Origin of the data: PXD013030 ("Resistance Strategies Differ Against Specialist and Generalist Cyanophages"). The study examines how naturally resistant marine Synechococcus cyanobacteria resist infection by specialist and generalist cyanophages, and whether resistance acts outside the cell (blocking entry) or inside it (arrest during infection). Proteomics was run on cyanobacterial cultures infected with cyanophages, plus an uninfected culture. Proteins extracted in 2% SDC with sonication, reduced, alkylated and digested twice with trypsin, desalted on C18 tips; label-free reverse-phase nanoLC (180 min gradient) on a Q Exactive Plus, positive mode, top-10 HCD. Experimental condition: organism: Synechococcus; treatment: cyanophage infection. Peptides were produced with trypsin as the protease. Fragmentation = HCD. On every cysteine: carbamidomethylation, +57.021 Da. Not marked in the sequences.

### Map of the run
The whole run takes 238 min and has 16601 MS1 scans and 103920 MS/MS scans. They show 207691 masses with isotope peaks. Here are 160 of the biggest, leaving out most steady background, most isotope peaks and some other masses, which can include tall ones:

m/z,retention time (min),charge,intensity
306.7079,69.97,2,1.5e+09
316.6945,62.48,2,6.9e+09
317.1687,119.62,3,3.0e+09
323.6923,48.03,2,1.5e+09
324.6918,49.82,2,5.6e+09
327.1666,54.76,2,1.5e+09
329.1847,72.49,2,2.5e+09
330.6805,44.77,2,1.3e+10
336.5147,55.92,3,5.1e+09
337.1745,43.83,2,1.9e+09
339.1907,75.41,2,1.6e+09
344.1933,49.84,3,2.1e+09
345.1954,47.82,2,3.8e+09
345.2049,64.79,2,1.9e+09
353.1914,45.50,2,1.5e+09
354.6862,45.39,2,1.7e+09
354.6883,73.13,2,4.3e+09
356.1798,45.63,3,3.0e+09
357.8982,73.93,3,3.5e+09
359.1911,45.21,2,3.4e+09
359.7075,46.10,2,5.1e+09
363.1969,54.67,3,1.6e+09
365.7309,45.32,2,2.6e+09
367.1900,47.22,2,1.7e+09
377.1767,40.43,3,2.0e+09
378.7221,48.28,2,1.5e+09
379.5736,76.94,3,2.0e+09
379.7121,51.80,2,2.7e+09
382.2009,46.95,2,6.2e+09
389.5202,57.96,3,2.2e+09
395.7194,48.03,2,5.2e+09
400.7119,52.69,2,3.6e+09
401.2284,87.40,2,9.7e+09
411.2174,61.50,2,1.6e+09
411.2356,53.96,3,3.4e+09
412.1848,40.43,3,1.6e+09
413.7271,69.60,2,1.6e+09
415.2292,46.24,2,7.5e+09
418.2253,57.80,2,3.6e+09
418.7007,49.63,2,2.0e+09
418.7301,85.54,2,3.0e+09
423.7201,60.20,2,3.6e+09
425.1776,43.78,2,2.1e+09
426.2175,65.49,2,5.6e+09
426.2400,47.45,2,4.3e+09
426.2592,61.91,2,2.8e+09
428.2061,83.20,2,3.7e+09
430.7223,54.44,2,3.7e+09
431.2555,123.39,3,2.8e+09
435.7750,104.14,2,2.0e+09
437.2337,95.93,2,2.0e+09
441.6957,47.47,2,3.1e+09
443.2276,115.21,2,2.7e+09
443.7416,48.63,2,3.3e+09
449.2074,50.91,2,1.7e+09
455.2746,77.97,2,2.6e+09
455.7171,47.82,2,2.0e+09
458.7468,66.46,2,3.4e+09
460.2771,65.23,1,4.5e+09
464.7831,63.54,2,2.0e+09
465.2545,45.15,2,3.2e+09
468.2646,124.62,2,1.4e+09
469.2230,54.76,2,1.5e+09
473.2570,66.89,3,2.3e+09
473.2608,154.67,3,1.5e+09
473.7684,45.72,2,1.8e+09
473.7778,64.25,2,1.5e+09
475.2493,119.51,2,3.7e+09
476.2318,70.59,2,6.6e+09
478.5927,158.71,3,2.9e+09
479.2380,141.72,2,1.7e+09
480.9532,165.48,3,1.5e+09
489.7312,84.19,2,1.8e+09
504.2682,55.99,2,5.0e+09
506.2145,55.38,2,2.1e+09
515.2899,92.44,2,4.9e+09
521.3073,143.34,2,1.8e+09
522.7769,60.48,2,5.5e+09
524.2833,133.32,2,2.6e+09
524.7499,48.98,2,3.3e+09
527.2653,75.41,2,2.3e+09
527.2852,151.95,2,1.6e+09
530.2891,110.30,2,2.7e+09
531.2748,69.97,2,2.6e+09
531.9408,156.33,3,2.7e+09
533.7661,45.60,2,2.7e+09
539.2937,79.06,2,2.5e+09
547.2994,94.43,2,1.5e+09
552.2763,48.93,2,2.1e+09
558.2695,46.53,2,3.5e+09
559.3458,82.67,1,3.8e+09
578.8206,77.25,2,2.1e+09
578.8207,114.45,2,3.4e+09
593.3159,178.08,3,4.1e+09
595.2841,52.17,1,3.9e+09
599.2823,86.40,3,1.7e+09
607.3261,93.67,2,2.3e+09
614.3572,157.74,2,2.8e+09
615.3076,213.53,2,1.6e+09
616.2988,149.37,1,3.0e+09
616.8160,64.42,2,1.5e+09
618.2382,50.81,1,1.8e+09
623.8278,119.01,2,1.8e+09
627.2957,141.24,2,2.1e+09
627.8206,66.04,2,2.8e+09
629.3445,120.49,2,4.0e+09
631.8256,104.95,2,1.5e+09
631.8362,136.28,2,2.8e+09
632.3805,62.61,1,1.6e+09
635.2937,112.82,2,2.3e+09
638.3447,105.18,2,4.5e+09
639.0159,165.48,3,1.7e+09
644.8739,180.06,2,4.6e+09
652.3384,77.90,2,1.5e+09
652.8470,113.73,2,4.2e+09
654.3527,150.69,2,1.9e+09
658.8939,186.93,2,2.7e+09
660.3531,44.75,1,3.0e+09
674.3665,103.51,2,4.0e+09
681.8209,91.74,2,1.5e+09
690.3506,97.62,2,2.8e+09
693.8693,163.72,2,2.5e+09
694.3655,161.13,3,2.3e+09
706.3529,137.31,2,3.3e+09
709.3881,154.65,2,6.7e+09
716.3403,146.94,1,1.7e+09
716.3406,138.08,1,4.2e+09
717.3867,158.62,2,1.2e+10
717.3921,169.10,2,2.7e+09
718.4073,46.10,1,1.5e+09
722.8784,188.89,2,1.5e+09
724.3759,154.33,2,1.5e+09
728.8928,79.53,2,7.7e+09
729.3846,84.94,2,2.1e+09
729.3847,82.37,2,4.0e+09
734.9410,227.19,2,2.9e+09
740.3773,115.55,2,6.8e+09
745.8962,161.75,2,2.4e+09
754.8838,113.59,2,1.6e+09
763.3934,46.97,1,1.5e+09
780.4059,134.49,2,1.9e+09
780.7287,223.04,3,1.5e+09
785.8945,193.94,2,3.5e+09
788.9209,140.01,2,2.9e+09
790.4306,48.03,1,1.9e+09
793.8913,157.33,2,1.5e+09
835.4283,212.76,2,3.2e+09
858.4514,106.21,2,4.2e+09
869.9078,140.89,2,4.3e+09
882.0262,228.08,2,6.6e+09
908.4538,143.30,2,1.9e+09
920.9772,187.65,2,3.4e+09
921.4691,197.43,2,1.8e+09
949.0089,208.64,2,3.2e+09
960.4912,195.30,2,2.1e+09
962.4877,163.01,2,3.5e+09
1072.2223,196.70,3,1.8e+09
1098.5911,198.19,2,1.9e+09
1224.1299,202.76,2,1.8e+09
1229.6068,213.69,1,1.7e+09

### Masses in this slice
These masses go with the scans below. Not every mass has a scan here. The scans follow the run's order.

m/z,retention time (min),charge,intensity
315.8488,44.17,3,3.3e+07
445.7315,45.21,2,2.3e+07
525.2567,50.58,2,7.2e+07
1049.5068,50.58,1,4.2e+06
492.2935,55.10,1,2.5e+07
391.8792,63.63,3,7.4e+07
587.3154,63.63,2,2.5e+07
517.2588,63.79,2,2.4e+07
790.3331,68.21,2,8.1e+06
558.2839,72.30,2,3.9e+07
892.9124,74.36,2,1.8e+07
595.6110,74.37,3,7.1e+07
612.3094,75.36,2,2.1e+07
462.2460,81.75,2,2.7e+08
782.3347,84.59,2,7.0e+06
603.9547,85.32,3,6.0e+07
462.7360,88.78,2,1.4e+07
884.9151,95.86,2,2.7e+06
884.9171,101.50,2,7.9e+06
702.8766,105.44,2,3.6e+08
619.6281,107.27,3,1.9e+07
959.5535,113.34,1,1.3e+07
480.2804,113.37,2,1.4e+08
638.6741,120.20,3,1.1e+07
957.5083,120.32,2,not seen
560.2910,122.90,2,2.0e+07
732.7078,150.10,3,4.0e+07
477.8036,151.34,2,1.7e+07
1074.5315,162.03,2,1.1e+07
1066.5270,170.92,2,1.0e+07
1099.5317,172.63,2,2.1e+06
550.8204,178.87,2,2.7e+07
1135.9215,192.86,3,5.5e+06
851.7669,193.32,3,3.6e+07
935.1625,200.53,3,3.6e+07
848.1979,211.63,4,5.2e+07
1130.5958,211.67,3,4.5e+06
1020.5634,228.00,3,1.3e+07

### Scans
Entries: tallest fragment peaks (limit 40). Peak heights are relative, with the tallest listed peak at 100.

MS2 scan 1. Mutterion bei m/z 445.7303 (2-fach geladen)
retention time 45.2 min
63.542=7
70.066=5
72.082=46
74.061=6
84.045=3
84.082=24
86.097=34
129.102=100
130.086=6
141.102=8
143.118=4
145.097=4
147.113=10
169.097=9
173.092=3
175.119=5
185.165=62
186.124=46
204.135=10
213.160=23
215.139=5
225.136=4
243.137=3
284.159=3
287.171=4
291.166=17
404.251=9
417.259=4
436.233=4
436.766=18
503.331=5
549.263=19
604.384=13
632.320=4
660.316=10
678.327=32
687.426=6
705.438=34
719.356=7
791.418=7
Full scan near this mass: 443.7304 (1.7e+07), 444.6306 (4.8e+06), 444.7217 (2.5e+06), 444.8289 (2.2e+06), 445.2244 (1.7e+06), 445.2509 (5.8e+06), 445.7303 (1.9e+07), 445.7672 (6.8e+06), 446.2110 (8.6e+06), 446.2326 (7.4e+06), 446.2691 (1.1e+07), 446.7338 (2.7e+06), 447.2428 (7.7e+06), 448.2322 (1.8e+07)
Top candidate: VLEGSGSNK
Probability: 90%
Matched peaks:
* 129.102 = y1-H2O
* 185.165 = a2
* 72.082 = immonium V
* 86.097 = immonium L/I
* 84.082 = immonium K-NH3
* 213.160 = b2
* 549.263 = y6
* 147.113 = y1
* 130.086 = y1-NH3
* 84.045 = immonium E-H2O

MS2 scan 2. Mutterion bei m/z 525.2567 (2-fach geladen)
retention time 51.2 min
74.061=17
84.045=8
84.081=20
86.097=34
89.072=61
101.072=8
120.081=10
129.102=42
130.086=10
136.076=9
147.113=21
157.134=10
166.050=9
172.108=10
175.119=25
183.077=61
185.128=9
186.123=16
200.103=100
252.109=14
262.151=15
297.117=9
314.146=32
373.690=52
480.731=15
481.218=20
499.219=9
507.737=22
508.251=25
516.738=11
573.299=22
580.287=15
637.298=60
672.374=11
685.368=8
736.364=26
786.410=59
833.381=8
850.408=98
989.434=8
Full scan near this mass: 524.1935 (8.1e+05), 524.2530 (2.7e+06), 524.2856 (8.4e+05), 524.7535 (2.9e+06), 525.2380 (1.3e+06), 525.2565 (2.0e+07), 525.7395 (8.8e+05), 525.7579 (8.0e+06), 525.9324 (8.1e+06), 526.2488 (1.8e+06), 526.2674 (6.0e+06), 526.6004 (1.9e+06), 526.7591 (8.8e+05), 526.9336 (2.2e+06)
Top candidate: AQNVEM(ox)VSR
Probability: 99%
Matched peaks:
* 200.103 = b2
* 850.408 = y7
* 183.077 = b2-NH3
* 637.298 = y5
* 786.410 = y7-CH4SO
* 314.146 = b3
* 736.364 = y6
* 508.251 = y4
* 175.119 = y1
* 573.299 = y5-CH4SO
* 262.151 = y2
* 480.731 = y8-H2O^2+
* 516.738 = precursor-NH3^2+
* 172.108 = a2
* 297.117 = b3-NH3
* 101.072 = immonium Q
* 84.045 = immonium E-H2O
* 833.381 = y7-NH3

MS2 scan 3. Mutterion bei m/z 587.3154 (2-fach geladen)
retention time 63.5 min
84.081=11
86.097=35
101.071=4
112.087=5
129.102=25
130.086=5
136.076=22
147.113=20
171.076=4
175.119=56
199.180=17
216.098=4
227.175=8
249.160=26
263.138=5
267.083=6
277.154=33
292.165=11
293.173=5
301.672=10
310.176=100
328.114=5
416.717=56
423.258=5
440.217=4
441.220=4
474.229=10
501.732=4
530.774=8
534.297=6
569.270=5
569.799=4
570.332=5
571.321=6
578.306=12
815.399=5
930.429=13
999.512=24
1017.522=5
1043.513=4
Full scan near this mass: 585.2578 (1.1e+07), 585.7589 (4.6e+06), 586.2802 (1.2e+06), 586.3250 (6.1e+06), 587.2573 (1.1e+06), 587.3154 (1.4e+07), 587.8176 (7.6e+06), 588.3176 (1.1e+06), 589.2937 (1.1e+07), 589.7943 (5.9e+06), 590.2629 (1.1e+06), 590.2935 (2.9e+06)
Top candidate: ILDTEGRVDR
Probability: 99%
Matched peaks:
* 175.119 = y1
* 416.717 = y7^2+
* 86.097 = immonium L/I
* 999.512 = b9
* 199.180 = a2
* 930.429 = y8-NH3
* 578.306 = precursor-H2O^2+
* 474.229 = y8^2+
* 301.672 = y5^2+
* 227.175 = b2
* 530.774 = y9^2+
* 112.087 = immonium R-NH3
* 815.399 = y7-NH3
* 1043.513 = y9-NH3

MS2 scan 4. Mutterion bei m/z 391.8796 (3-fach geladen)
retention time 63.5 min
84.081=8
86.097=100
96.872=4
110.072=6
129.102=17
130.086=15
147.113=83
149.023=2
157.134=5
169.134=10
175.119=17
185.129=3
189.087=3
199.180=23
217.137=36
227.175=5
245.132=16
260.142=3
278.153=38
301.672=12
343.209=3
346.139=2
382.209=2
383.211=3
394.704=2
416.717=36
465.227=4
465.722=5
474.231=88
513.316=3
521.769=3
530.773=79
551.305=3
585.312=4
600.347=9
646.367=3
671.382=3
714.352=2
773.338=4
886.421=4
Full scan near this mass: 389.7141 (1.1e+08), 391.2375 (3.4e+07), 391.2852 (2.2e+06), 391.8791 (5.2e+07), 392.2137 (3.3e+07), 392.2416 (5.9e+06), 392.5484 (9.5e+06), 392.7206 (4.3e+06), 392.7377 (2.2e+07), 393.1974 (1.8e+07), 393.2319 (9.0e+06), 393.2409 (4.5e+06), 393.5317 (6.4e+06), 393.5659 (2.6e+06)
The same neutral mass as scan 3, at another charge and at about the same time. The peaks in common include scan 3's b2, y1, y5^2+, y7^2+, y8^2+ and y9^2+.
Top candidate: ILDTEGRVDR
Probability: 99%
Matched peaks:
* 86.097 = immonium L/I
* 474.231 = y8^2+
* 530.773 = y9^2+
* 416.717 = y7^2+
* 199.180 = a2
* 175.119 = y1
* 301.672 = y5^2+
* 465.722 = y8-NH3^2+
* 227.175 = b2
* 465.227 = y8-H2O^2+
* 585.312 = y5-NH3
* 521.769 = y9-H2O^2+
* 714.352 = y6-NH3

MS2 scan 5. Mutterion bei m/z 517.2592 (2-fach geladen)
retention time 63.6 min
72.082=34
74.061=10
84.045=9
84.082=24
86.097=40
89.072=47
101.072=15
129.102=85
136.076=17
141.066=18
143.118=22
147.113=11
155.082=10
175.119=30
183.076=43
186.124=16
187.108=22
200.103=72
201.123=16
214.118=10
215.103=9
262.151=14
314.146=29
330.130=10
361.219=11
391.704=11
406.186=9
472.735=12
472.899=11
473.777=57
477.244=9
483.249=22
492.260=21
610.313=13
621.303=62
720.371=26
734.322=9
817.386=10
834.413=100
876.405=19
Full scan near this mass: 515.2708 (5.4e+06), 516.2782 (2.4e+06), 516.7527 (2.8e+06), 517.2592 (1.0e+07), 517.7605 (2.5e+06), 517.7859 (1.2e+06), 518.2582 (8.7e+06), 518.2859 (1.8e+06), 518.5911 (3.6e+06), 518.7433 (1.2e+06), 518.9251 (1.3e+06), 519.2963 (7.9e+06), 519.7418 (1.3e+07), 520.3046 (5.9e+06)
Compared with scan 2, this peptide measures about 16.00 Da lighter. The peaks in common include scan 2's b2, b3, y1 and y2. Moved by the same mass: scan 2's y4 to 492.260, y5 to 621.303, y6 to 720.371, y7 to 834.413.
Top candidate: AQNVEMVSR
Probability: 99%
Matched peaks:
* 834.413 = y7
* 200.103 = b2
* 621.303 = y5
* 183.076 = b2-NH3
* 72.082 = immonium V
* 175.119 = y1
* 314.146 = b3
* 720.371 = y6
* 187.108 = internal VS
* 492.260 = y4
* 186.124 = internal NV-CO
* 101.072 = immonium Q
* 262.151 = y2
* 472.735 = y8-H2O^2+
* 361.219 = y3
* 817.386 = y7-NH3
* 214.118 = internal NV
* 84.045 = immonium E-H2O

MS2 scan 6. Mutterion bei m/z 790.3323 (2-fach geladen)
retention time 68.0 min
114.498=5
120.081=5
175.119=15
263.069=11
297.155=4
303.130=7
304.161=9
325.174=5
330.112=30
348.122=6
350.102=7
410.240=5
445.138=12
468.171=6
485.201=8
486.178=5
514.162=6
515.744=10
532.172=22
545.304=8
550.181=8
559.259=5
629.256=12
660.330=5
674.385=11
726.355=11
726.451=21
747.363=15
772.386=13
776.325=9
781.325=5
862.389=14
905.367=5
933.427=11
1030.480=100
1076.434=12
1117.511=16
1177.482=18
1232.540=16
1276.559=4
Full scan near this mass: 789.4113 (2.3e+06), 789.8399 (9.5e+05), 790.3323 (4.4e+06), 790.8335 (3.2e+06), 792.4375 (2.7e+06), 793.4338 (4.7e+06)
Top candidate: EAM(ox)DSPADSDQIER
Probability: 99%
Matched peaks:
* 1030.480 = y9
* 330.112 = b3-H2O
* 532.172 = b5-H2O
* 1232.540 = y11
* 1117.511 = y10
* 175.119 = y1
* 747.363 = y6
* 862.389 = y7
* 445.138 = b4-H2O
* 263.069 = internal M(ox)D
* 933.427 = y8
* 515.744 = y9^2+
* 304.161 = y2
* 550.181 = b5
* 545.304 = y4
* 350.102 = internal M(ox)DS
* 348.122 = b3
* 781.325 = precursor-H2O^2+
* 660.330 = y5
* 559.259 = y10^2+

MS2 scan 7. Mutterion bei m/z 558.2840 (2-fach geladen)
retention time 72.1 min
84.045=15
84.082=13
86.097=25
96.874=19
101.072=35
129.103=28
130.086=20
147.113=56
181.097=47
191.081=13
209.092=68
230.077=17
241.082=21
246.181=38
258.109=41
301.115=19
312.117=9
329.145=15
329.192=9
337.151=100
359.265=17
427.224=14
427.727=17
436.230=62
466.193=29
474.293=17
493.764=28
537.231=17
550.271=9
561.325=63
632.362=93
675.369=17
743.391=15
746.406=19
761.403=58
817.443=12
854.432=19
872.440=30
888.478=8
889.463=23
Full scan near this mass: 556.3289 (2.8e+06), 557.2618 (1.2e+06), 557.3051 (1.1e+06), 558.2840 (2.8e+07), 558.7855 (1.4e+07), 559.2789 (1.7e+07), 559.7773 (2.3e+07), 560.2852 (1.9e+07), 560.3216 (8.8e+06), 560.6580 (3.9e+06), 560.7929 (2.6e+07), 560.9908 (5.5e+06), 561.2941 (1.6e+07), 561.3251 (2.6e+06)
Top candidate: EPQEASDIVK
Probability: 99%
Matched peaks:
* 337.151 = b3-H2O
* 632.362 = y6
* 209.092 = b2-H2O
* 561.325 = y5
* 436.230 = y8-H2O^2+
* 761.403 = y7
* 147.113 = y1
* 258.109 = internal QE
* 246.181 = y2
* 101.072 = immonium Q
* 872.440 = y8-NH3
* 466.193 = b4-H2O
* 493.764 = y9^2+
* 129.103 = y1-H2O
* 86.097 = immonium L/I
* 889.463 = y8
* 130.086 = y1-NH3
* 359.265 = y3
* 474.293 = y4
* 537.231 = b5-H2O
* 84.045 = immonium E-H2O
* 743.391 = y7-H2O
* 329.145 = internal QEA
* 84.082 = immonium K-NH3

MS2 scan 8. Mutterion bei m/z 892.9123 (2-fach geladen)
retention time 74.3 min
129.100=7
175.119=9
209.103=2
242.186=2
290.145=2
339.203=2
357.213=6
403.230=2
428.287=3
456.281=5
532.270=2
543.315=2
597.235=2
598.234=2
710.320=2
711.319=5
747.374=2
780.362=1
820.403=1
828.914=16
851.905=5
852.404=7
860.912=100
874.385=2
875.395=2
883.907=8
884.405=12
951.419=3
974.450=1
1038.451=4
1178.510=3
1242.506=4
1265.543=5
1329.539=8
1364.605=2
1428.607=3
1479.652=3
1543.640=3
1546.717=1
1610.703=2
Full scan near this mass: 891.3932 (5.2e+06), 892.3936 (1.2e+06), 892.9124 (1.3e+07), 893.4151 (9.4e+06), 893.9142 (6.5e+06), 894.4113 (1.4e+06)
Top candidate: KLDVSGM(ox)SGNTM(ox)EIDR
Probability: 99%
Matched peaks:
* 860.912 = precursor-CH4SO^2+
* 884.405 = precursor-NH3^2+
* 175.119 = y1
* 883.907 = precursor-H2O^2+
* 1329.539 = y12
* 357.213 = b3
* 1265.543 = y12-CH4SO
* 456.281 = b4
* 1038.451 = y9
* 1242.506 = y11
* 1428.607 = y13
* 1543.640 = y14
* 428.287 = a4
* 1178.510 = y11-CH4SO
* 951.419 = y8
* 1610.703 = b15
* 543.315 = b5
* 242.186 = b2
* 290.145 = y2
* 1364.605 = y13-CH4SO
* 403.230 = y3
* 747.374 = b7
* 339.203 = b3-H2O
* 532.270 = y4
* 780.362 = y6
* 974.450 = y9-CH4SO

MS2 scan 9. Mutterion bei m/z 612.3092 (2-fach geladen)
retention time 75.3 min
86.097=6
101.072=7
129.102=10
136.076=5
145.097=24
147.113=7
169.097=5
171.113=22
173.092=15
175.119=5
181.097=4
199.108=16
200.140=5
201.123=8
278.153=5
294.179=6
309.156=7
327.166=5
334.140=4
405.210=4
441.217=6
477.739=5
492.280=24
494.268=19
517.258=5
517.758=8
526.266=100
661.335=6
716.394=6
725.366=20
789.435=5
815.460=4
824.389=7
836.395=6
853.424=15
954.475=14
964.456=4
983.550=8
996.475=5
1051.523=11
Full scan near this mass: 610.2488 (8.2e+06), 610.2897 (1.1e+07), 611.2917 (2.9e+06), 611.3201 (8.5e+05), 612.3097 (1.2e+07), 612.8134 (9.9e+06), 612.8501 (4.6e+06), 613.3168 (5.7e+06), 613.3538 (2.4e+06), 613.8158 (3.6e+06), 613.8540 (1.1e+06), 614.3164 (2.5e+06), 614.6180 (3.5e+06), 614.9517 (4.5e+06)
Top candidate: TAPTQGQVM(ox)FK
Probability: 99%
Matched peaks:
* 526.266 = y9^2+
* 145.097 = a2
* 171.113 = internal PT-CO
* 725.366 = y6
* 494.268 = y9-CH4SO^2+
* 199.108 = internal PT
* 173.092 = b2
* 853.424 = y7
* 954.475 = y8
* 1051.523 = y9
* 129.102 = y1-H2O
* 517.758 = y9-NH3^2+
* 309.156 = internal PTQ-H2O
* 101.072 = immonium Q
* 147.113 = y1
* 294.179 = y2
* 441.217 = y3
* 836.395 = y7-NH3
* 327.166 = internal PTQ
* 517.258 = y9-H2O^2+
* 477.739 = y8^2+
* 169.097 = internal AP
* 181.097 = internal PT-H2O

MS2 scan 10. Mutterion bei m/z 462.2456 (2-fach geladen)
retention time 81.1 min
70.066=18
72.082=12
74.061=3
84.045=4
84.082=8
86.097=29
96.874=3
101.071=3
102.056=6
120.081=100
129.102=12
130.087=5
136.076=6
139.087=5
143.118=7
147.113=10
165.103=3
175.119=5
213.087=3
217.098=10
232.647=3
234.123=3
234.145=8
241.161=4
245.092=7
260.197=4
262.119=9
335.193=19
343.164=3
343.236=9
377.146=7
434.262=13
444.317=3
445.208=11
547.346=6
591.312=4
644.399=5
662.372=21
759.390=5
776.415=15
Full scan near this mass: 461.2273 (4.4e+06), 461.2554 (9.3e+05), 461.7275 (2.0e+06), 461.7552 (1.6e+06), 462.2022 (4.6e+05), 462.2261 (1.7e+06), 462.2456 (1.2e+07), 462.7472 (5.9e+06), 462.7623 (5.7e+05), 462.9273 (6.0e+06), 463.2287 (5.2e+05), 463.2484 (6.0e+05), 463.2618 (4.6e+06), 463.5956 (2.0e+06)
Top candidate: FNDLVTSK
Probability: 99%
Matched peaks:
* 120.081 = immonium F
* 86.097 = immonium L/I
* 662.372 = y6
* 335.193 = y3
* 776.415 = y7
* 434.262 = y4
* 129.102 = y1-H2O
* 72.082 = immonium V
* 147.113 = y1
* 262.119 = b2
* 234.145 = y2
* 84.082 = immonium K-NH3
* 245.092 = b2-NH3
* 377.146 = b3
* 547.346 = y5
* 759.390 = y7-NH3
* 130.087 = y1-NH3
* 234.123 = a2
* 343.164 = internal NDL
* 74.061 = immonium T

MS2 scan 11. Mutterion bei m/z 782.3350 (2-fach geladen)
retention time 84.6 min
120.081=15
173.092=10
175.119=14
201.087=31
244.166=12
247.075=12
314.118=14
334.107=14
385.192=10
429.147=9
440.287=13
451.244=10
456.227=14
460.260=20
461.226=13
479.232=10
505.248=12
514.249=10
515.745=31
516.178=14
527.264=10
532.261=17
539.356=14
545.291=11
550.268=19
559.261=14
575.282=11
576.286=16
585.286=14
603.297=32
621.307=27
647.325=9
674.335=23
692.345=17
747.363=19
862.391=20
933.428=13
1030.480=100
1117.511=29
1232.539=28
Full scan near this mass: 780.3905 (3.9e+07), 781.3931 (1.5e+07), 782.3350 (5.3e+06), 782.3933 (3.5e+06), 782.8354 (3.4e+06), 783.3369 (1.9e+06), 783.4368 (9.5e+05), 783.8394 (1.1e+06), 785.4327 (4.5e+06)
Compared with scan 6, the neutral mass is about 15.99 Da lighter. Shared peaks include that scan's y6, y7, y8, y9, y9^2+, y10, y10^2+ and y11.
Top candidate: EAMDSPADSDQIER
Probability: 99%
Matched peaks:
* 1030.480 = y9
* 201.087 = b2
* 515.745 = y9^2+
* 1117.511 = y10
* 1232.539 = y11
* 862.391 = y7
* 747.363 = y6
* 334.107 = internal MDS
* 314.118 = b3-H2O
* 516.178 = b5-H2O
* 175.119 = y1
* 559.261 = y10^2+
* 933.428 = y8
* 247.075 = internal MD
* 173.092 = a2
* 429.147 = b4-H2O

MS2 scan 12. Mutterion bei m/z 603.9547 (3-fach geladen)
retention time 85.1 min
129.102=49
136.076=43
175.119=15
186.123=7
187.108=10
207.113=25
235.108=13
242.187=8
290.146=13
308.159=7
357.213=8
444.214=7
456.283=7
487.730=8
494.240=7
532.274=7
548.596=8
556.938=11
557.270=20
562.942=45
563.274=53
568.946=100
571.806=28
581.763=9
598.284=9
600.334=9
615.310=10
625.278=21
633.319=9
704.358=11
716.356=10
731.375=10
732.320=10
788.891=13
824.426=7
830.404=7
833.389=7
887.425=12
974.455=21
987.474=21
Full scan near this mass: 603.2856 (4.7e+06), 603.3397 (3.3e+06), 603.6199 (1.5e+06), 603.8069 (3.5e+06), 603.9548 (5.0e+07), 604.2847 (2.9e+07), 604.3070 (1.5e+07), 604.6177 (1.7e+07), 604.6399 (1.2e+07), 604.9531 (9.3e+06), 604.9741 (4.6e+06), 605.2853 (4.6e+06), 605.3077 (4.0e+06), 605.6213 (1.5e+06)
Top candidate: not identified

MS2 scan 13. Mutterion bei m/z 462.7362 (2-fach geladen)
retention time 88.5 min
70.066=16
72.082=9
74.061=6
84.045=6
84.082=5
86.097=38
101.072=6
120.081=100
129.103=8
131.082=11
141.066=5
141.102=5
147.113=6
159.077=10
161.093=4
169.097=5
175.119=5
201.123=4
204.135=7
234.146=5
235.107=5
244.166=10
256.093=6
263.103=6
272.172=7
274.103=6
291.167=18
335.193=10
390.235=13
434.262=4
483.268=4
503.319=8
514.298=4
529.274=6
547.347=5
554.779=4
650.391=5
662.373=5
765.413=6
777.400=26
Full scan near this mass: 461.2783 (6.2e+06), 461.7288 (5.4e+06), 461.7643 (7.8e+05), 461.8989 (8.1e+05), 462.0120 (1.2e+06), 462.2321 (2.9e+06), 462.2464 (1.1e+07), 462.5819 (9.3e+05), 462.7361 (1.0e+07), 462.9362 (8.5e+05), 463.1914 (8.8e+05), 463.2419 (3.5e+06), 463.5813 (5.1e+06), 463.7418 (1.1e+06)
Relative to scan 10, this peptide measures about 0.98 Da heavier. Shared peaks include that scan's y1, y2, y3, y4, y5 and y6. Shifted by that mass: that scan's b2 to 263.103, y7 to 777.400.
Top candidate: FN(deam)DLVTSK
Probability: 99%
Matched peaks:
* 120.081 = immonium F
* 86.097 = immonium L/I
* 777.400 = y7
* 335.193 = y3
* 72.082 = immonium V
* 129.103 = y1-H2O
* 74.061 = immonium T
* 147.113 = y1
* 263.103 = b2
* 662.373 = y6
* 547.347 = y5
* 235.107 = a2
* 234.146 = y2
* 84.082 = immonium K-NH3
* 201.123 = internal VT
* 434.262 = y4

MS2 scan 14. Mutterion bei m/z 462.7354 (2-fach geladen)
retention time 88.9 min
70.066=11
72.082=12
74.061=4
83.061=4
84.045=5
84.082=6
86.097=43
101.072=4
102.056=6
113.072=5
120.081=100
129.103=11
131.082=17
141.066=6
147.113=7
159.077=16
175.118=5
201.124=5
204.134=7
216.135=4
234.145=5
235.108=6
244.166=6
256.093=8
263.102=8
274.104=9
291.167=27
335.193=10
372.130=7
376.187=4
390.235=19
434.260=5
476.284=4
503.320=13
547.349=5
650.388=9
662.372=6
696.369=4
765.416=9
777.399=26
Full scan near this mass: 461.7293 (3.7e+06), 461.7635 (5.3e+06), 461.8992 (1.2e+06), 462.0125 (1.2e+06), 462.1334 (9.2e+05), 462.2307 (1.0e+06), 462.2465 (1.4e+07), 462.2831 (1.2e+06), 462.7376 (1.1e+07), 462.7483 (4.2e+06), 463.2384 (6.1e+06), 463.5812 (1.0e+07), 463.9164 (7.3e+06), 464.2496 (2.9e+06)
Same precursor as scan 13 and at about the same time. Shared peaks include scan 13's b2, y1, y2, y3, y4, y5, y6 and y7.
Top candidate: FN(deam)DLVTSK
Probability: 99%
Matched peaks:
* 120.081 = immonium F
* 86.097 = immonium L/I
* 777.399 = y7
* 72.082 = immonium V
* 129.103 = y1-H2O
* 335.193 = y3
* 263.102 = b2
* 147.113 = y1
* 662.372 = y6
* 235.108 = a2
* 84.082 = immonium K-NH3
* 547.349 = y5
* 434.260 = y4
* 234.145 = y2
* 201.124 = internal VT
* 74.061 = immonium T
* 216.135 = y2-H2O

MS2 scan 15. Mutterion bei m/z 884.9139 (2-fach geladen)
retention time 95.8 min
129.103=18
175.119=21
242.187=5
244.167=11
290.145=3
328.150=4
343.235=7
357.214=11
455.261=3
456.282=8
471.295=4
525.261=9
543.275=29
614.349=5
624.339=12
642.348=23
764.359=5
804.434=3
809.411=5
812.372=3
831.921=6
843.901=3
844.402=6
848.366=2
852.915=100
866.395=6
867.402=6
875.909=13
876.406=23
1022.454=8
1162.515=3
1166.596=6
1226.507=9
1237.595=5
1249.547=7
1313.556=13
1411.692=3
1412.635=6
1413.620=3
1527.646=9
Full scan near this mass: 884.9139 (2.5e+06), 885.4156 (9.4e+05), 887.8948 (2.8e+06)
Against scan 8, this peptide measures about 16.00 Da lighter. The peaks in common include that scan's b2, b3, b4, y1 and y2. Shifted by that mass: that scan's y6 to 764.359, y9 to 1022.454, y11 to 1226.507, y12 to 1313.556, y13 to 1412.635.
Top candidate: KLDVSGM(ox)SGNTMEIDR
Probability: 99%
Matched peaks:
* 852.915 = precursor-CH4SO^2+
* 876.406 = precursor-NH3^2+
* 175.119 = y1
* 875.909 = precursor-H2O^2+
* 1313.556 = y12
* 357.214 = b3
* 1527.646 = y14
* 1226.507 = y11
* 1022.454 = y9
* 456.282 = b4
* 1249.547 = y12-CH4SO
* 1412.635 = y13
* 242.187 = b2
* 764.359 = y6
* 290.145 = y2
* 1162.515 = y11-CH4SO

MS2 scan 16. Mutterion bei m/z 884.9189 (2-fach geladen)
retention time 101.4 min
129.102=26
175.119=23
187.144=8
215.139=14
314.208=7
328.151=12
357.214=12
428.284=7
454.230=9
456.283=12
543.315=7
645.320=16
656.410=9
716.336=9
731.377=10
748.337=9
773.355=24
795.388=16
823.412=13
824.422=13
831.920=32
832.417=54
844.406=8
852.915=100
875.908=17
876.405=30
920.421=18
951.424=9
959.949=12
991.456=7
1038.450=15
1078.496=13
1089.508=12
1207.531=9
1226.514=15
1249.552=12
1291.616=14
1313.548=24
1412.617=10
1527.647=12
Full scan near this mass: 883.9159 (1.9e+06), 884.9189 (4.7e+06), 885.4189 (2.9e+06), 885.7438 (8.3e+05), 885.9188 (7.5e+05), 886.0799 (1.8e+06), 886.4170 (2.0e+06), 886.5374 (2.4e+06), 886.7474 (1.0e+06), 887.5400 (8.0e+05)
The same precursor as scan 15, but 6 min later. A modification may sit on another residue here, which would move the fragments between the two sites. Shared peaks include scan 15's b3, b4, y1, y11, y12, y13 and y14.
Top candidate: KLDVSGMSGNTM(ox)EIDR
Probability: 90%
Matched peaks:
* 852.915 = precursor-CH4SO^2+
* 876.405 = precursor-NH3^2+
* 1313.548 = y12
* 175.119 = y1
* 875.908 = precursor-H2O^2+
* 1038.450 = y9
* 1226.514 = y11
* 357.214 = b3
* 456.283 = b4
* 1527.647 = y14
* 1249.552 = y12-CH4SO
* 1412.617 = y13
* 731.377 = b7
* 951.424 = y8
* 543.315 = b5

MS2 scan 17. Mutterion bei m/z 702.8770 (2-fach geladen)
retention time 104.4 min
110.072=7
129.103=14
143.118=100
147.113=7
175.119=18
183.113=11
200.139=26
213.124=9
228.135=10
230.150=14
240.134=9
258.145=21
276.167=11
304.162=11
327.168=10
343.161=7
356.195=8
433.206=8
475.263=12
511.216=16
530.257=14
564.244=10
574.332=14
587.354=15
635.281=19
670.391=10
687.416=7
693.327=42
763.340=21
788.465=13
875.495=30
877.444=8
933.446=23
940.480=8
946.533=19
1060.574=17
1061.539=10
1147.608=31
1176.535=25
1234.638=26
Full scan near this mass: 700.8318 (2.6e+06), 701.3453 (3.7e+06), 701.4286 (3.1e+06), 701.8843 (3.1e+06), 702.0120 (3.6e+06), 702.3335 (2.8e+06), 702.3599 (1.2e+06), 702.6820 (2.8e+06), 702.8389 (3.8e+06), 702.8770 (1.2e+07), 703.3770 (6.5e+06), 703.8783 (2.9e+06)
Top candidate: no confident match
Seems to contain ions of: QVDQGLQAMEER (2+, m/z 702.33): y1 175.119, b2 228.135, y2 304.162, b3 343.161, y3 433.206, y4 564.244, y5 635.281, y6 763.340, y8 933.446, y10 1176.535

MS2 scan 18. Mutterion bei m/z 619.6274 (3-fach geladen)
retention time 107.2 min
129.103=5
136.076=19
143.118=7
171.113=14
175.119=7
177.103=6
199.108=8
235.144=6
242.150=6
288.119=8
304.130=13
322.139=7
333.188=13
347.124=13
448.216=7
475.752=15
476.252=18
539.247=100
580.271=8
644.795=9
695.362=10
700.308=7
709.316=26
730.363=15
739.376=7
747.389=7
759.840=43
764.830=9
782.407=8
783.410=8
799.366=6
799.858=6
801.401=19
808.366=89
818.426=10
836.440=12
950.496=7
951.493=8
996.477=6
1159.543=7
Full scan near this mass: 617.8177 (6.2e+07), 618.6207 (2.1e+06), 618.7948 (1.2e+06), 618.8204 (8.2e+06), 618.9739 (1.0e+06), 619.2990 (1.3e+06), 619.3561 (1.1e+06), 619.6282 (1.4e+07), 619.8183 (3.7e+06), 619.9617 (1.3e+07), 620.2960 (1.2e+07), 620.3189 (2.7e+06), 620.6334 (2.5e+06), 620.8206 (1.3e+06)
Top candidate: AGIPTEEYEQYKDGTR
Probability: 99%
Matched peaks:
* 539.247 = y13^3+
* 808.366 = y13^2+
* 759.840 = y12^2+
* 709.316 = y11^2+
* 136.076 = immonium Y
* 171.113 = internal GI
* 333.188 = y3
* 644.795 = y10^2+
* 580.271 = y9^2+
* 199.108 = internal PT
* 700.308 = y11-H2O^2+
* 448.216 = y4
* 175.119 = y1
* 739.376 = y6
* 1159.543 = y9
* 143.118 = internal GI-CO
* 799.858 = y13-NH3^2+
* 996.477 = y8
* 242.150 = b3
* 799.366 = y13-H2O^2+

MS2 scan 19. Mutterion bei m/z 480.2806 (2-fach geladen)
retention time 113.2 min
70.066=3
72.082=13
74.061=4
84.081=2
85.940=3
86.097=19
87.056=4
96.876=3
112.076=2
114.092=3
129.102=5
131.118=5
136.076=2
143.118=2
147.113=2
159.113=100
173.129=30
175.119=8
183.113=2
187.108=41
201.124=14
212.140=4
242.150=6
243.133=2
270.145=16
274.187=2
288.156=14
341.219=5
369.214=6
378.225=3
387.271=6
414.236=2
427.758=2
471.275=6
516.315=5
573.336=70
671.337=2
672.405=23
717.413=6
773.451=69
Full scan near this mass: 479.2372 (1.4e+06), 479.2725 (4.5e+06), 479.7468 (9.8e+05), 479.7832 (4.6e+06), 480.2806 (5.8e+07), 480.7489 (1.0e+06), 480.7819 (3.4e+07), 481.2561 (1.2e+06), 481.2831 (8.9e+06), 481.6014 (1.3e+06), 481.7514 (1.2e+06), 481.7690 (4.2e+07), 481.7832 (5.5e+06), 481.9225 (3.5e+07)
Top candidate: SVTVGELVR
Probability: 99%
Matched peaks:
* 159.113 = a2
* 573.336 = y5
* 773.451 = y7
* 187.108 = b2
* 173.129 = internal VT-CO
* 672.405 = y6
* 86.097 = immonium L/I
* 270.145 = b3-H2O
* 201.124 = internal VT
* 288.156 = b3
* 72.082 = immonium V
* 175.119 = y1
* 471.275 = precursor-H2O^2+
* 369.214 = b4-H2O
* 387.271 = y3
* 516.315 = y4
* 74.061 = immonium T
* 378.225 = y7-H2O^2+
* 183.113 = internal VT-H2O
* 243.133 = internal EL
* 274.187 = y2
* 427.758 = y8-H2O^2+

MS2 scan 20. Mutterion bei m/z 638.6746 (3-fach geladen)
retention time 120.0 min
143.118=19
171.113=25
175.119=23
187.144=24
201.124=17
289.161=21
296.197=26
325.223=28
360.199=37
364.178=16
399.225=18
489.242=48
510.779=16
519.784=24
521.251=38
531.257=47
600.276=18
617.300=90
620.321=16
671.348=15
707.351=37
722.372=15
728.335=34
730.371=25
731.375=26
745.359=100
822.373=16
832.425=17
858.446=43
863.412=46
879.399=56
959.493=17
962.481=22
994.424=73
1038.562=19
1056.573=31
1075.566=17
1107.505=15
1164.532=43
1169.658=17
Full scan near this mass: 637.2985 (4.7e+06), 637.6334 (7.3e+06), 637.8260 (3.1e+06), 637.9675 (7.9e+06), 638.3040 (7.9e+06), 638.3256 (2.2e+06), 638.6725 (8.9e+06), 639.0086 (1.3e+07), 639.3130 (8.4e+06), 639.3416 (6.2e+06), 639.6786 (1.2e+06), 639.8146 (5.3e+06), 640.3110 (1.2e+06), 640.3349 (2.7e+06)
Top candidate: KPVPPFTTSTLQQEANR
Probability: 99%
Matched peaks:
* 745.359 = y6
* 617.300 = y5
* 489.242 = y4
* 858.446 = y7
* 360.199 = y3
* 728.335 = y6-NH3
* 1056.573 = b10
* 325.223 = b3
* 519.784 = b10-H2O^2+
* 175.119 = y1
* 289.161 = y2
* 1038.562 = b10-H2O
* 600.276 = y5-NH3
* 959.493 = y8
* 1169.658 = b11
* 364.178 = y6-H2O^2+

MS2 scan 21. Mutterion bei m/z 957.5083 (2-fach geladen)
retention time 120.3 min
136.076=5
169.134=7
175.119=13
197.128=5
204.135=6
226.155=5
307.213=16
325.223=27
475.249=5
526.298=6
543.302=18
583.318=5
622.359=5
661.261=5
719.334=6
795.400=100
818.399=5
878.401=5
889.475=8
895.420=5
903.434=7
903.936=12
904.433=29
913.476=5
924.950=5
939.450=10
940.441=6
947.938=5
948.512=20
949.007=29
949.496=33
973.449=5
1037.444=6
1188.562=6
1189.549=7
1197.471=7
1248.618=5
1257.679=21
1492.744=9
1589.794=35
Top candidate: KPVPPFTTSTLQQEANR
Probability: 90%
Matched peaks:
* 795.400 = y14^2+
* 1589.794 = y14
* 325.223 = b3
* 307.213 = b3-H2O
* 175.119 = y1
* 1492.744 = y13
* 169.134 = internal PV-CO
* 197.128 = internal PV
* 226.155 = b2
* 1248.618 = y11

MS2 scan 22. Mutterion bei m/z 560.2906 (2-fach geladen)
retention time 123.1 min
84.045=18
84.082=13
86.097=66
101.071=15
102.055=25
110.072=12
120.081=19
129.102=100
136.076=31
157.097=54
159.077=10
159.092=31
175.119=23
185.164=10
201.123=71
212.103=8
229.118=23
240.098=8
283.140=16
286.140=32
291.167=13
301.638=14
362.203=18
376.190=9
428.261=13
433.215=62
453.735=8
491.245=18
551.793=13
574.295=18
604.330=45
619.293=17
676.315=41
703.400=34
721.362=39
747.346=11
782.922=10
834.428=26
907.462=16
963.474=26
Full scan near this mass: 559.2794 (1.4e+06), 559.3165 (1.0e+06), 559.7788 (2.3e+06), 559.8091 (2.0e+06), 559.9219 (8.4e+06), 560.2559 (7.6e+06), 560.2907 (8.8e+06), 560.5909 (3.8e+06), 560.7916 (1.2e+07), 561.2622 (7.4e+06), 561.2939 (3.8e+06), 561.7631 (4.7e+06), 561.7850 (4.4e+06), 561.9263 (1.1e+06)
Top candidate: GVEMVLEASGK
Probability: 99%
Matched peaks:
* 129.102 = a2
* 201.123 = internal VE-CO
* 86.097 = immonium L/I
* 157.097 = b2
* 604.330 = y6
* 703.400 = y7
* 286.140 = b3
* 963.474 = y9
* 102.055 = immonium E
* 229.118 = internal VE
* 84.045 = immonium E-H2O
* 491.245 = y5
* 362.203 = y4
* 291.167 = y3
* 84.082 = immonium K-NH3
* 159.077 = internal AS

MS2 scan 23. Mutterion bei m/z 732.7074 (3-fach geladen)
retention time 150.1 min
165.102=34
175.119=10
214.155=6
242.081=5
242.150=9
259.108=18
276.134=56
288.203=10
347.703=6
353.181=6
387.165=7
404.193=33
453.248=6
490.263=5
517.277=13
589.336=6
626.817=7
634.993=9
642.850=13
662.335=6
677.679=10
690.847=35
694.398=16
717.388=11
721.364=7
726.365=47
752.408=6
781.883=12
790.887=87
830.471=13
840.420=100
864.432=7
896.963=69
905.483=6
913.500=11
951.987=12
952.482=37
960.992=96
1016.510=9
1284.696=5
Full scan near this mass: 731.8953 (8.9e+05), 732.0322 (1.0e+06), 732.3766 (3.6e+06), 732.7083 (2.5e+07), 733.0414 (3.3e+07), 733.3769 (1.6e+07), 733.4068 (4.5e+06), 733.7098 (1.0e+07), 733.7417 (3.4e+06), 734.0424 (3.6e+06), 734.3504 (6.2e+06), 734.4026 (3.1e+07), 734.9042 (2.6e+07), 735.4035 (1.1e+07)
Top candidate: FQQLVEAGAGGELSDYSLRR
Probability: 99%
Matched peaks:
* 840.420 = y16^2+
* 960.992 = y18^2+
* 790.887 = y15^2+
* 896.963 = y17^2+
* 276.134 = b2
* 726.365 = y14^2+
* 952.482 = y18-NH3^2+
* 690.847 = y13^2+
* 404.193 = b3
* 259.108 = b2-NH3
* 694.398 = y5
* 517.277 = b4
* 951.987 = y18-H2O^2+
* 781.883 = y15-H2O^2+
* 175.119 = y1
* 1016.510 = y19-NH3^2+
* 242.150 = internal QL
* 387.165 = b3-NH3
* 626.817 = y11^2+
* 214.155 = internal QL-CO
* 662.335 = y12^2+
* 347.703 = y5^2+

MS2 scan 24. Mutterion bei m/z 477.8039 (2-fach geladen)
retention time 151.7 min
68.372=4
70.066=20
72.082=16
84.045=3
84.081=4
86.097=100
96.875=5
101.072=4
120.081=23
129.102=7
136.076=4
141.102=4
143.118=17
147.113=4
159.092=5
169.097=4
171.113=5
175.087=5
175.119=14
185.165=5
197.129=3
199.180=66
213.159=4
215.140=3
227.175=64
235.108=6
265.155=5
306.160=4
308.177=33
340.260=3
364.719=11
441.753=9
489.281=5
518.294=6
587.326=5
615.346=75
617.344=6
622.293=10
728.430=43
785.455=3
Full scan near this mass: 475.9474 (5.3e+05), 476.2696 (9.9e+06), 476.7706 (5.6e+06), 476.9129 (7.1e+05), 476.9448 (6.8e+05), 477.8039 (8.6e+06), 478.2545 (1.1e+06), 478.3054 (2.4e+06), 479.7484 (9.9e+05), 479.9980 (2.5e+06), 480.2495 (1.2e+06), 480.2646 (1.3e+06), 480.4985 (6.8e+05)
Top candidate: LILPTLER
Probability: 95%
Matched peaks:
* 86.097 = immonium L/I
* 615.346 = y5
* 199.180 = a2
* 227.175 = b2
* 728.430 = y6
* 308.177 = y5^2+
* 70.066 = immonium P
* 175.119 = y1
* 364.719 = y6^2+
* 518.294 = y4
* 84.045 = immonium E-H2O
* 215.140 = internal TL
* 197.129 = internal TL-H2O
* 340.260 = b3

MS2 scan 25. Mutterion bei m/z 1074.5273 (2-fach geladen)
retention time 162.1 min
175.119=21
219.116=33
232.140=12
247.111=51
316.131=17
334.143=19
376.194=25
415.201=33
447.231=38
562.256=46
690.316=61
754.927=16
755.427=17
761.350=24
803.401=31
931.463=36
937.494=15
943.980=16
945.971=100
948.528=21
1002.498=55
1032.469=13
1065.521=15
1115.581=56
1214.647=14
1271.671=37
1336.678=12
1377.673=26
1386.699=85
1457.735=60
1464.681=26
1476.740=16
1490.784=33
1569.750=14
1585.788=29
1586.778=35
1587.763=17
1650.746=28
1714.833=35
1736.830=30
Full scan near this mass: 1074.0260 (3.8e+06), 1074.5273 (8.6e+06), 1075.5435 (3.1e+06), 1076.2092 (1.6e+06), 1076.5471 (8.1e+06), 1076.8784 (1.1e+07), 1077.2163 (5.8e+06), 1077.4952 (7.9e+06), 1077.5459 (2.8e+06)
Top candidate: M(ox)VSVEQAN(deam)GVLAQIQDAGSGR as its M+1 isotope
Probability: 90%
Matched peaks:
* 1386.699 = y14
* 690.316 = b6
* 1457.735 = b14
* 1115.581 = y11
* 1002.498 = y10
* 247.111 = b2
* 562.256 = b5
* 447.231 = y5
* 1271.671 = y13
* 931.463 = y9
* 1586.778 = b15 isotope
* 1714.833 = y17
* 415.201 = b4-H2O
* 219.116 = a2
* 803.401 = y8
* 1585.788 = b15
* 376.194 = y4
* 761.350 = b7
* 175.119 = y1
* 334.143 = b3
* 316.131 = b3-H2O
* 1214.647 = y12
* 1032.469 = b10
* 232.140 = y2

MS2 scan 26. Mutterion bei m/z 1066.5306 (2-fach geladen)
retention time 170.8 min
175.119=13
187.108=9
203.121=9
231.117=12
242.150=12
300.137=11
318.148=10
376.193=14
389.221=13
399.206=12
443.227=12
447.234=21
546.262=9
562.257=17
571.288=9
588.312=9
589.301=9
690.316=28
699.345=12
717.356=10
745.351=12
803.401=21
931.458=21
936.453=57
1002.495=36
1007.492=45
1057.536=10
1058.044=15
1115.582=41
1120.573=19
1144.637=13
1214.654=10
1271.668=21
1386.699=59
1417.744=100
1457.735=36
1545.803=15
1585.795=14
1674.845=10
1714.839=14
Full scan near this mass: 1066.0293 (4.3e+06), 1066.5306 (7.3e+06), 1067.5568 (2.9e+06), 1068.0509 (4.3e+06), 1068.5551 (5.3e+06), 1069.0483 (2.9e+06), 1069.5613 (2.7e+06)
Top candidate: MVSVEQAN(deam)GVLAQIQDAGSGR as its M+1 isotope
Probability: 90%
Matched peaks:
* 1386.699 = y14
* 1115.582 = y11
* 1457.735 = y15
* 1002.495 = y10
* 690.316 = y7
* 931.458 = y9
* 803.401 = y8
* 447.234 = y5
* 1271.668 = y13
* 562.257 = y6
* 1585.795 = y16
* 376.193 = y4
* 1714.839 = y17
* 175.119 = y1
* 745.351 = b7
* 231.117 = b2
* 399.206 = b4-H2O
* 242.150 = internal QI
* 300.137 = b3-H2O
* 318.148 = b3
* 1214.654 = y12
* 717.356 = a7
* 187.108 = internal VS
* 203.121 = a2
* 546.262 = b5

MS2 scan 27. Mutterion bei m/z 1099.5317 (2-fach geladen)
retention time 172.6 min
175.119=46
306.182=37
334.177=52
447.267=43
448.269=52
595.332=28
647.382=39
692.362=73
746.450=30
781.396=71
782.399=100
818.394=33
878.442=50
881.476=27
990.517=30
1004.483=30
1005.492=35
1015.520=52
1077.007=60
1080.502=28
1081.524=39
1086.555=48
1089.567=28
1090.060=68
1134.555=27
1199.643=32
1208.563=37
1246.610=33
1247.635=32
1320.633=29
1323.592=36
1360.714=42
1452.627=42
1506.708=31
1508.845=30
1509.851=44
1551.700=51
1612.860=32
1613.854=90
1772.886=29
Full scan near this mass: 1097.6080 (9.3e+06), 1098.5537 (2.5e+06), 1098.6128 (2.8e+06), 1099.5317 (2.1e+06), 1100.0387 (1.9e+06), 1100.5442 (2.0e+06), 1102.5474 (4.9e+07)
Top candidate: KIEYIVEDGASDWPTFAEK
Probability: 90%
Matched peaks:
* 692.362 = y6
* 1551.700 = y14
* 878.442 = y7
* 1452.627 = y13
* 647.382 = b5
* 1208.563 = y11
* 1323.592 = y12
* 1506.708 = b13
* 746.450 = b6
* 990.517 = b8
* 1320.633 = b12
* 1080.502 = y9

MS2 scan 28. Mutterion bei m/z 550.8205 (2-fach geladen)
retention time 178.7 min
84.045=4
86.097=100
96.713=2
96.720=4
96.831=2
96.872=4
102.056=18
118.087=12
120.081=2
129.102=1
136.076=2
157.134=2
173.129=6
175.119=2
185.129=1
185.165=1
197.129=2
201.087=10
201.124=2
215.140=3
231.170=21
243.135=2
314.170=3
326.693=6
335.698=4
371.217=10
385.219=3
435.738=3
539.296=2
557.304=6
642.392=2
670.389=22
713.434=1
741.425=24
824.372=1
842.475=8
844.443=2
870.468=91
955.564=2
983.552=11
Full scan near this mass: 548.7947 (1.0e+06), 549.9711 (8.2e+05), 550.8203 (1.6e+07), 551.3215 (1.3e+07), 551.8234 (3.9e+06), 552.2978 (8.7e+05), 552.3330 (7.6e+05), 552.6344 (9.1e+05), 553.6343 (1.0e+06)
Top candidate: RLDATLAELV
Probability: 99%
Matched peaks:
* 86.097 = immonium L/I
* 870.468 = b8
* 741.425 = b7
* 670.389 = b6
* 231.170 = y2
* 102.056 = immonium E
* 118.087 = y1
* 983.552 = b9
* 201.087 = internal AE
* 371.217 = b7^2+
* 842.475 = a8
* 557.304 = b5
* 326.693 = b6-H2O^2+
* 335.698 = b6^2+
* 84.045 = immonium E-H2O
* 215.140 = internal TL
* 435.738 = b8^2+
* 385.219 = b3
* 314.170 = internal LAE
* 539.296 = b5-H2O
* 243.135 = internal EL
* 197.129 = internal TL-H2O
* 642.392 = a6
* 157.134 = internal LA-CO
* 713.434 = a7
* 185.129 = internal LA

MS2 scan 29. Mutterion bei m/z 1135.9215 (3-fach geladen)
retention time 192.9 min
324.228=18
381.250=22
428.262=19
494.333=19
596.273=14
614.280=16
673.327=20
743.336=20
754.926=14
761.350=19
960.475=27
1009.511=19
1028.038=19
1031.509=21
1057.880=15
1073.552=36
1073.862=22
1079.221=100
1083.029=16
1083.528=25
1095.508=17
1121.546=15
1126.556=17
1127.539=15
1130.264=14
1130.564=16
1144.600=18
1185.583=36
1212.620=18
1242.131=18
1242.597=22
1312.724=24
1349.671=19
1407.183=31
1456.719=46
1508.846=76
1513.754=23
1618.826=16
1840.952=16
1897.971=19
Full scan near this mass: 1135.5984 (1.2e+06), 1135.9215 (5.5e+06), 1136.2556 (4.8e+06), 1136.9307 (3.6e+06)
Top candidate: GIPLIVDNTLGACGALM(ox)RPIDHGADVVVESATK
Probability: 90%
Matched peaks:
* 1079.221 = y31^3+
* 1456.719 = y28^2+
* 1185.583 = y23^2+
* 1407.183 = y27^2+
* 381.250 = b4
* 494.333 = b5
* 1349.671 = y26^2+
* 1212.620 = y12
* 324.228 = internal IPL
* 1242.131 = y24^2+
* 1121.546 = y21^2+

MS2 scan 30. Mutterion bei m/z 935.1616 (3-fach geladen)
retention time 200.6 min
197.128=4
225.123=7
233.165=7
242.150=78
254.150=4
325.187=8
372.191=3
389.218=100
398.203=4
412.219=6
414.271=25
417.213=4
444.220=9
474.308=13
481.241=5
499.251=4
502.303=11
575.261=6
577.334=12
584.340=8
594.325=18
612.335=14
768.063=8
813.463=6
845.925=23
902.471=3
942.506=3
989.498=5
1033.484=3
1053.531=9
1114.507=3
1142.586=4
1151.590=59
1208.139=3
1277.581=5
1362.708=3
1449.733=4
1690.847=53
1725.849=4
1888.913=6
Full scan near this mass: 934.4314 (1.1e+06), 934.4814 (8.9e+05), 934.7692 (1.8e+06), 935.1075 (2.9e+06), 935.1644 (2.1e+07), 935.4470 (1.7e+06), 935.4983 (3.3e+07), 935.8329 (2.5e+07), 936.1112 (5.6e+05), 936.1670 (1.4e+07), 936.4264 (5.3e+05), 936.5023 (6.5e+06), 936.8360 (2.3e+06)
Top candidate: LQFIPVGASSLPGSSGSYLEHVYPGIK
Probability: 99%
Matched peaks:
* 389.218 = b3
* 242.150 = b2
* 1151.590 = y23^2+
* 1690.847 = y16
* 414.271 = y4
* 845.925 = y16^2+
* 474.308 = a4
* 577.334 = y5
* 502.303 = b4
* 1053.531 = y21^2+
* 325.187 = internal PVGA
* 225.123 = b2-NH3
* 412.219 = internal PVGAS
* 813.463 = y7
* 989.498 = y19^2+
* 1142.586 = y23-H2O^2+
* 1449.733 = y13
* 254.150 = internal PVG
* 499.251 = internal PVGASS
* 197.128 = internal PV
* 417.213 = internal VYPG
* 372.191 = b3-NH3
* 902.471 = y17^2+
* 1208.139 = y24^2+
* 1362.708 = y12
* 942.506 = y8

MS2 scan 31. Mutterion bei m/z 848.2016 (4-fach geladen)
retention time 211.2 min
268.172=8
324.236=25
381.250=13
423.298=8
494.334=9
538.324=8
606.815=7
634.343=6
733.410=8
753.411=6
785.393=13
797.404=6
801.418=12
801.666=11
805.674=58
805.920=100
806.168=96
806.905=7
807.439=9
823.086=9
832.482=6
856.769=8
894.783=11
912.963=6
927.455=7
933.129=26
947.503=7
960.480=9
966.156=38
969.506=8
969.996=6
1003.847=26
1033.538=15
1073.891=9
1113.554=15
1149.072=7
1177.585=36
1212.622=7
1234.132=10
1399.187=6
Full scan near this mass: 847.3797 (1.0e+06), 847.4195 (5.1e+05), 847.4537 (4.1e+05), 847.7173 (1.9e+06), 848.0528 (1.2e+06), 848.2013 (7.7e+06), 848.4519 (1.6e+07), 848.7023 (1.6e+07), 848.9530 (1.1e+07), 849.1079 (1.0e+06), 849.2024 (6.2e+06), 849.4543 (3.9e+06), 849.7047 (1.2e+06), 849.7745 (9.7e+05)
Against scan 29, the neutral mass is about 15.97 Da lighter. The peaks in common include that scan's b4, b5 and y12. Moved by the same mass, divided by the ion's charge: scan 29's y21^2+ to 1113.554, y23^2+ to 1177.585, y24^2+ to 1234.132, y27^2+ to 1399.187, y31^3+ to 1073.891.
Top candidate: GIPLIVDNTLGACGALMRPIDHGADVVVESATK
Probability: 90%
Matched peaks:
* 805.920 = y31^4+ isotope
* 806.168 = y31^4+ 2nd isotope
* 805.674 = y31^4+
* 966.156 = y28^3+
* 1177.585 = y23^2+
* 1003.847 = y29^3+
* 933.129 = y27^3+
* 1113.554 = y21^2+
* 1033.538 = y20^2+
* 785.393 = y23^3+
* 381.250 = b4
* 894.783 = y26^3+
* 1234.132 = y24^2+
* 1073.891 = y31^3+
* 823.086 = y24^3+
* 494.334 = b5
* 423.298 = internal PLIV
* 538.324 = internal PLIVD
* 856.769 = y25^3+
* 969.506 = y18^2+
* 733.410 = y7
* 947.503 = y9
* 1149.072 = y22^2+
* 1212.622 = y12
* 606.815 = y12^2+
* 634.343 = y6
* 1399.187 = y27^2+
* 832.482 = y8
* 912.963 = y17^2+

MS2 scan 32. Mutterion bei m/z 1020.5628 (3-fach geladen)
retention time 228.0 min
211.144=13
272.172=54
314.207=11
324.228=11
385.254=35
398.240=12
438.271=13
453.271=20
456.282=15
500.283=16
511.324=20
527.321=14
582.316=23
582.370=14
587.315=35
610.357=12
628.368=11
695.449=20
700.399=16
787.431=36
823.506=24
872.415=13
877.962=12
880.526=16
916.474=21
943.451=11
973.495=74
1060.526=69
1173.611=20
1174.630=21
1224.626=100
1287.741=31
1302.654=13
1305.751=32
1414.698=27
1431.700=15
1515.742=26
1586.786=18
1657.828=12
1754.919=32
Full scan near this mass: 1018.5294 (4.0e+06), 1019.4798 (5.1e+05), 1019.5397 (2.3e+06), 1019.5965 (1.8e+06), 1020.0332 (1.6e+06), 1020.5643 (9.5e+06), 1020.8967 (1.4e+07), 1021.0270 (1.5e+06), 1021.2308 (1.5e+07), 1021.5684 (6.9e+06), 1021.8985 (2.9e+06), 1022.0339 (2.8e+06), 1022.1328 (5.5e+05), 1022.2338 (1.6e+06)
Top candidate: AGGVLLALQGPQSIPLLEELSGESLSDLPR
Probability: 99%
Matched peaks:
* 973.495 = y9
* 1060.526 = y10
* 272.172 = y2
* 787.431 = y7
* 587.315 = y5
* 385.254 = y3
* 1305.751 = b14
* 1754.919 = y16
* 1287.741 = b14-H2O
* 823.506 = b9
* 582.316 = internal PLLEE
* 916.474 = y8
* 453.271 = internal PLLE
* 695.449 = b8
* 511.324 = b6
* 1173.611 = y11
* 700.399 = y6
* 500.283 = y4
* 880.526 = b10
* 1431.700 = y13
* 1302.654 = y12
* 211.144 = internal IP
* 398.240 = b5
* 877.962 = y16^2+
* 324.228 = internal IPL
Probably co-isolated: SLLAAATWPLAAFGEFTSGK (2+, m/z 1019.54): b3 314.207, b5 456.282, b6 527.321, b7 628.368, y8 872.415, y9 943.451, y12 1224.626

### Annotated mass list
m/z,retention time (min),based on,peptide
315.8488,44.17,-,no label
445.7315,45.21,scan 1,VLEGSGSNK
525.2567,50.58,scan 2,AQNVEM(ox)VSR
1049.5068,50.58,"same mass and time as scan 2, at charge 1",AQNVEM(ox)VSR
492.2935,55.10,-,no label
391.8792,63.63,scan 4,ILDTEGRVDR
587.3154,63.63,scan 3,ILDTEGRVDR
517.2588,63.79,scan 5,AQNVEMVSR
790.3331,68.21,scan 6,EAM(ox)DSPADSDQIER
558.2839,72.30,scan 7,EPQEASDIVK
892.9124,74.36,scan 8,KLDVSGM(ox)SGNTM(ox)EIDR
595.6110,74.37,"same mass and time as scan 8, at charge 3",KLDVSGM(ox)SGNTM(ox)EIDR
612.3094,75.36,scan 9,TAPTQGQVM(ox)FK
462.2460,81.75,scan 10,FNDLVTSK
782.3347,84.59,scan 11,EAMDSPADSDQIER
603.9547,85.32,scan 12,no label
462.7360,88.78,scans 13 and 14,FN(deam)DLVTSK
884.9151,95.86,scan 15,KLDVSGM(ox)SGNTMEIDR
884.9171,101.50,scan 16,KLDVSGMSGNTM(ox)EIDR
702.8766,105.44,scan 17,no label
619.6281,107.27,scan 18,AGIPTEEYEQYKDGTR
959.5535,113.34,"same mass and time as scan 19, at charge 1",SVTVGELVR
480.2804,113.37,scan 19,SVTVGELVR
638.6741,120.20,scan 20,KPVPPFTTSTLQQEANR
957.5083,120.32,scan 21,KPVPPFTTSTLQQEANR
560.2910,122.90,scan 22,GVEMVLEASGK
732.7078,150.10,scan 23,FQQLVEAGAGGELSDYSLRR
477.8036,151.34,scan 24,LILPTLER
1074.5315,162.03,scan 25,M(ox)VSVEQAN(deam)GVLAQIQDAGSGR as its M+1 isotope
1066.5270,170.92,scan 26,MVSVEQAN(deam)GVLAQIQDAGSGR as its M+1 isotope
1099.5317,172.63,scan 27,KIEYIVEDGASDWPTFAEK
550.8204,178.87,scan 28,RLDATLAELV
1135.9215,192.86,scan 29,GIPLIVDNTLGACGALM(ox)RPIDHGADVVVESATK
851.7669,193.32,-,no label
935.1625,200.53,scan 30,LQFIPVGASSLPGSSGSYLEHVYPGIK
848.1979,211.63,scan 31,GIPLIVDNTLGACGALMRPIDHGADVVVESATK
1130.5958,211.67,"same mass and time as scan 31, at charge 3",GIPLIVDNTLGACGALMRPIDHGADVVVESATK
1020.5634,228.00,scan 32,AGGVLLALQGPQSIPLLEELSGESLSDLPR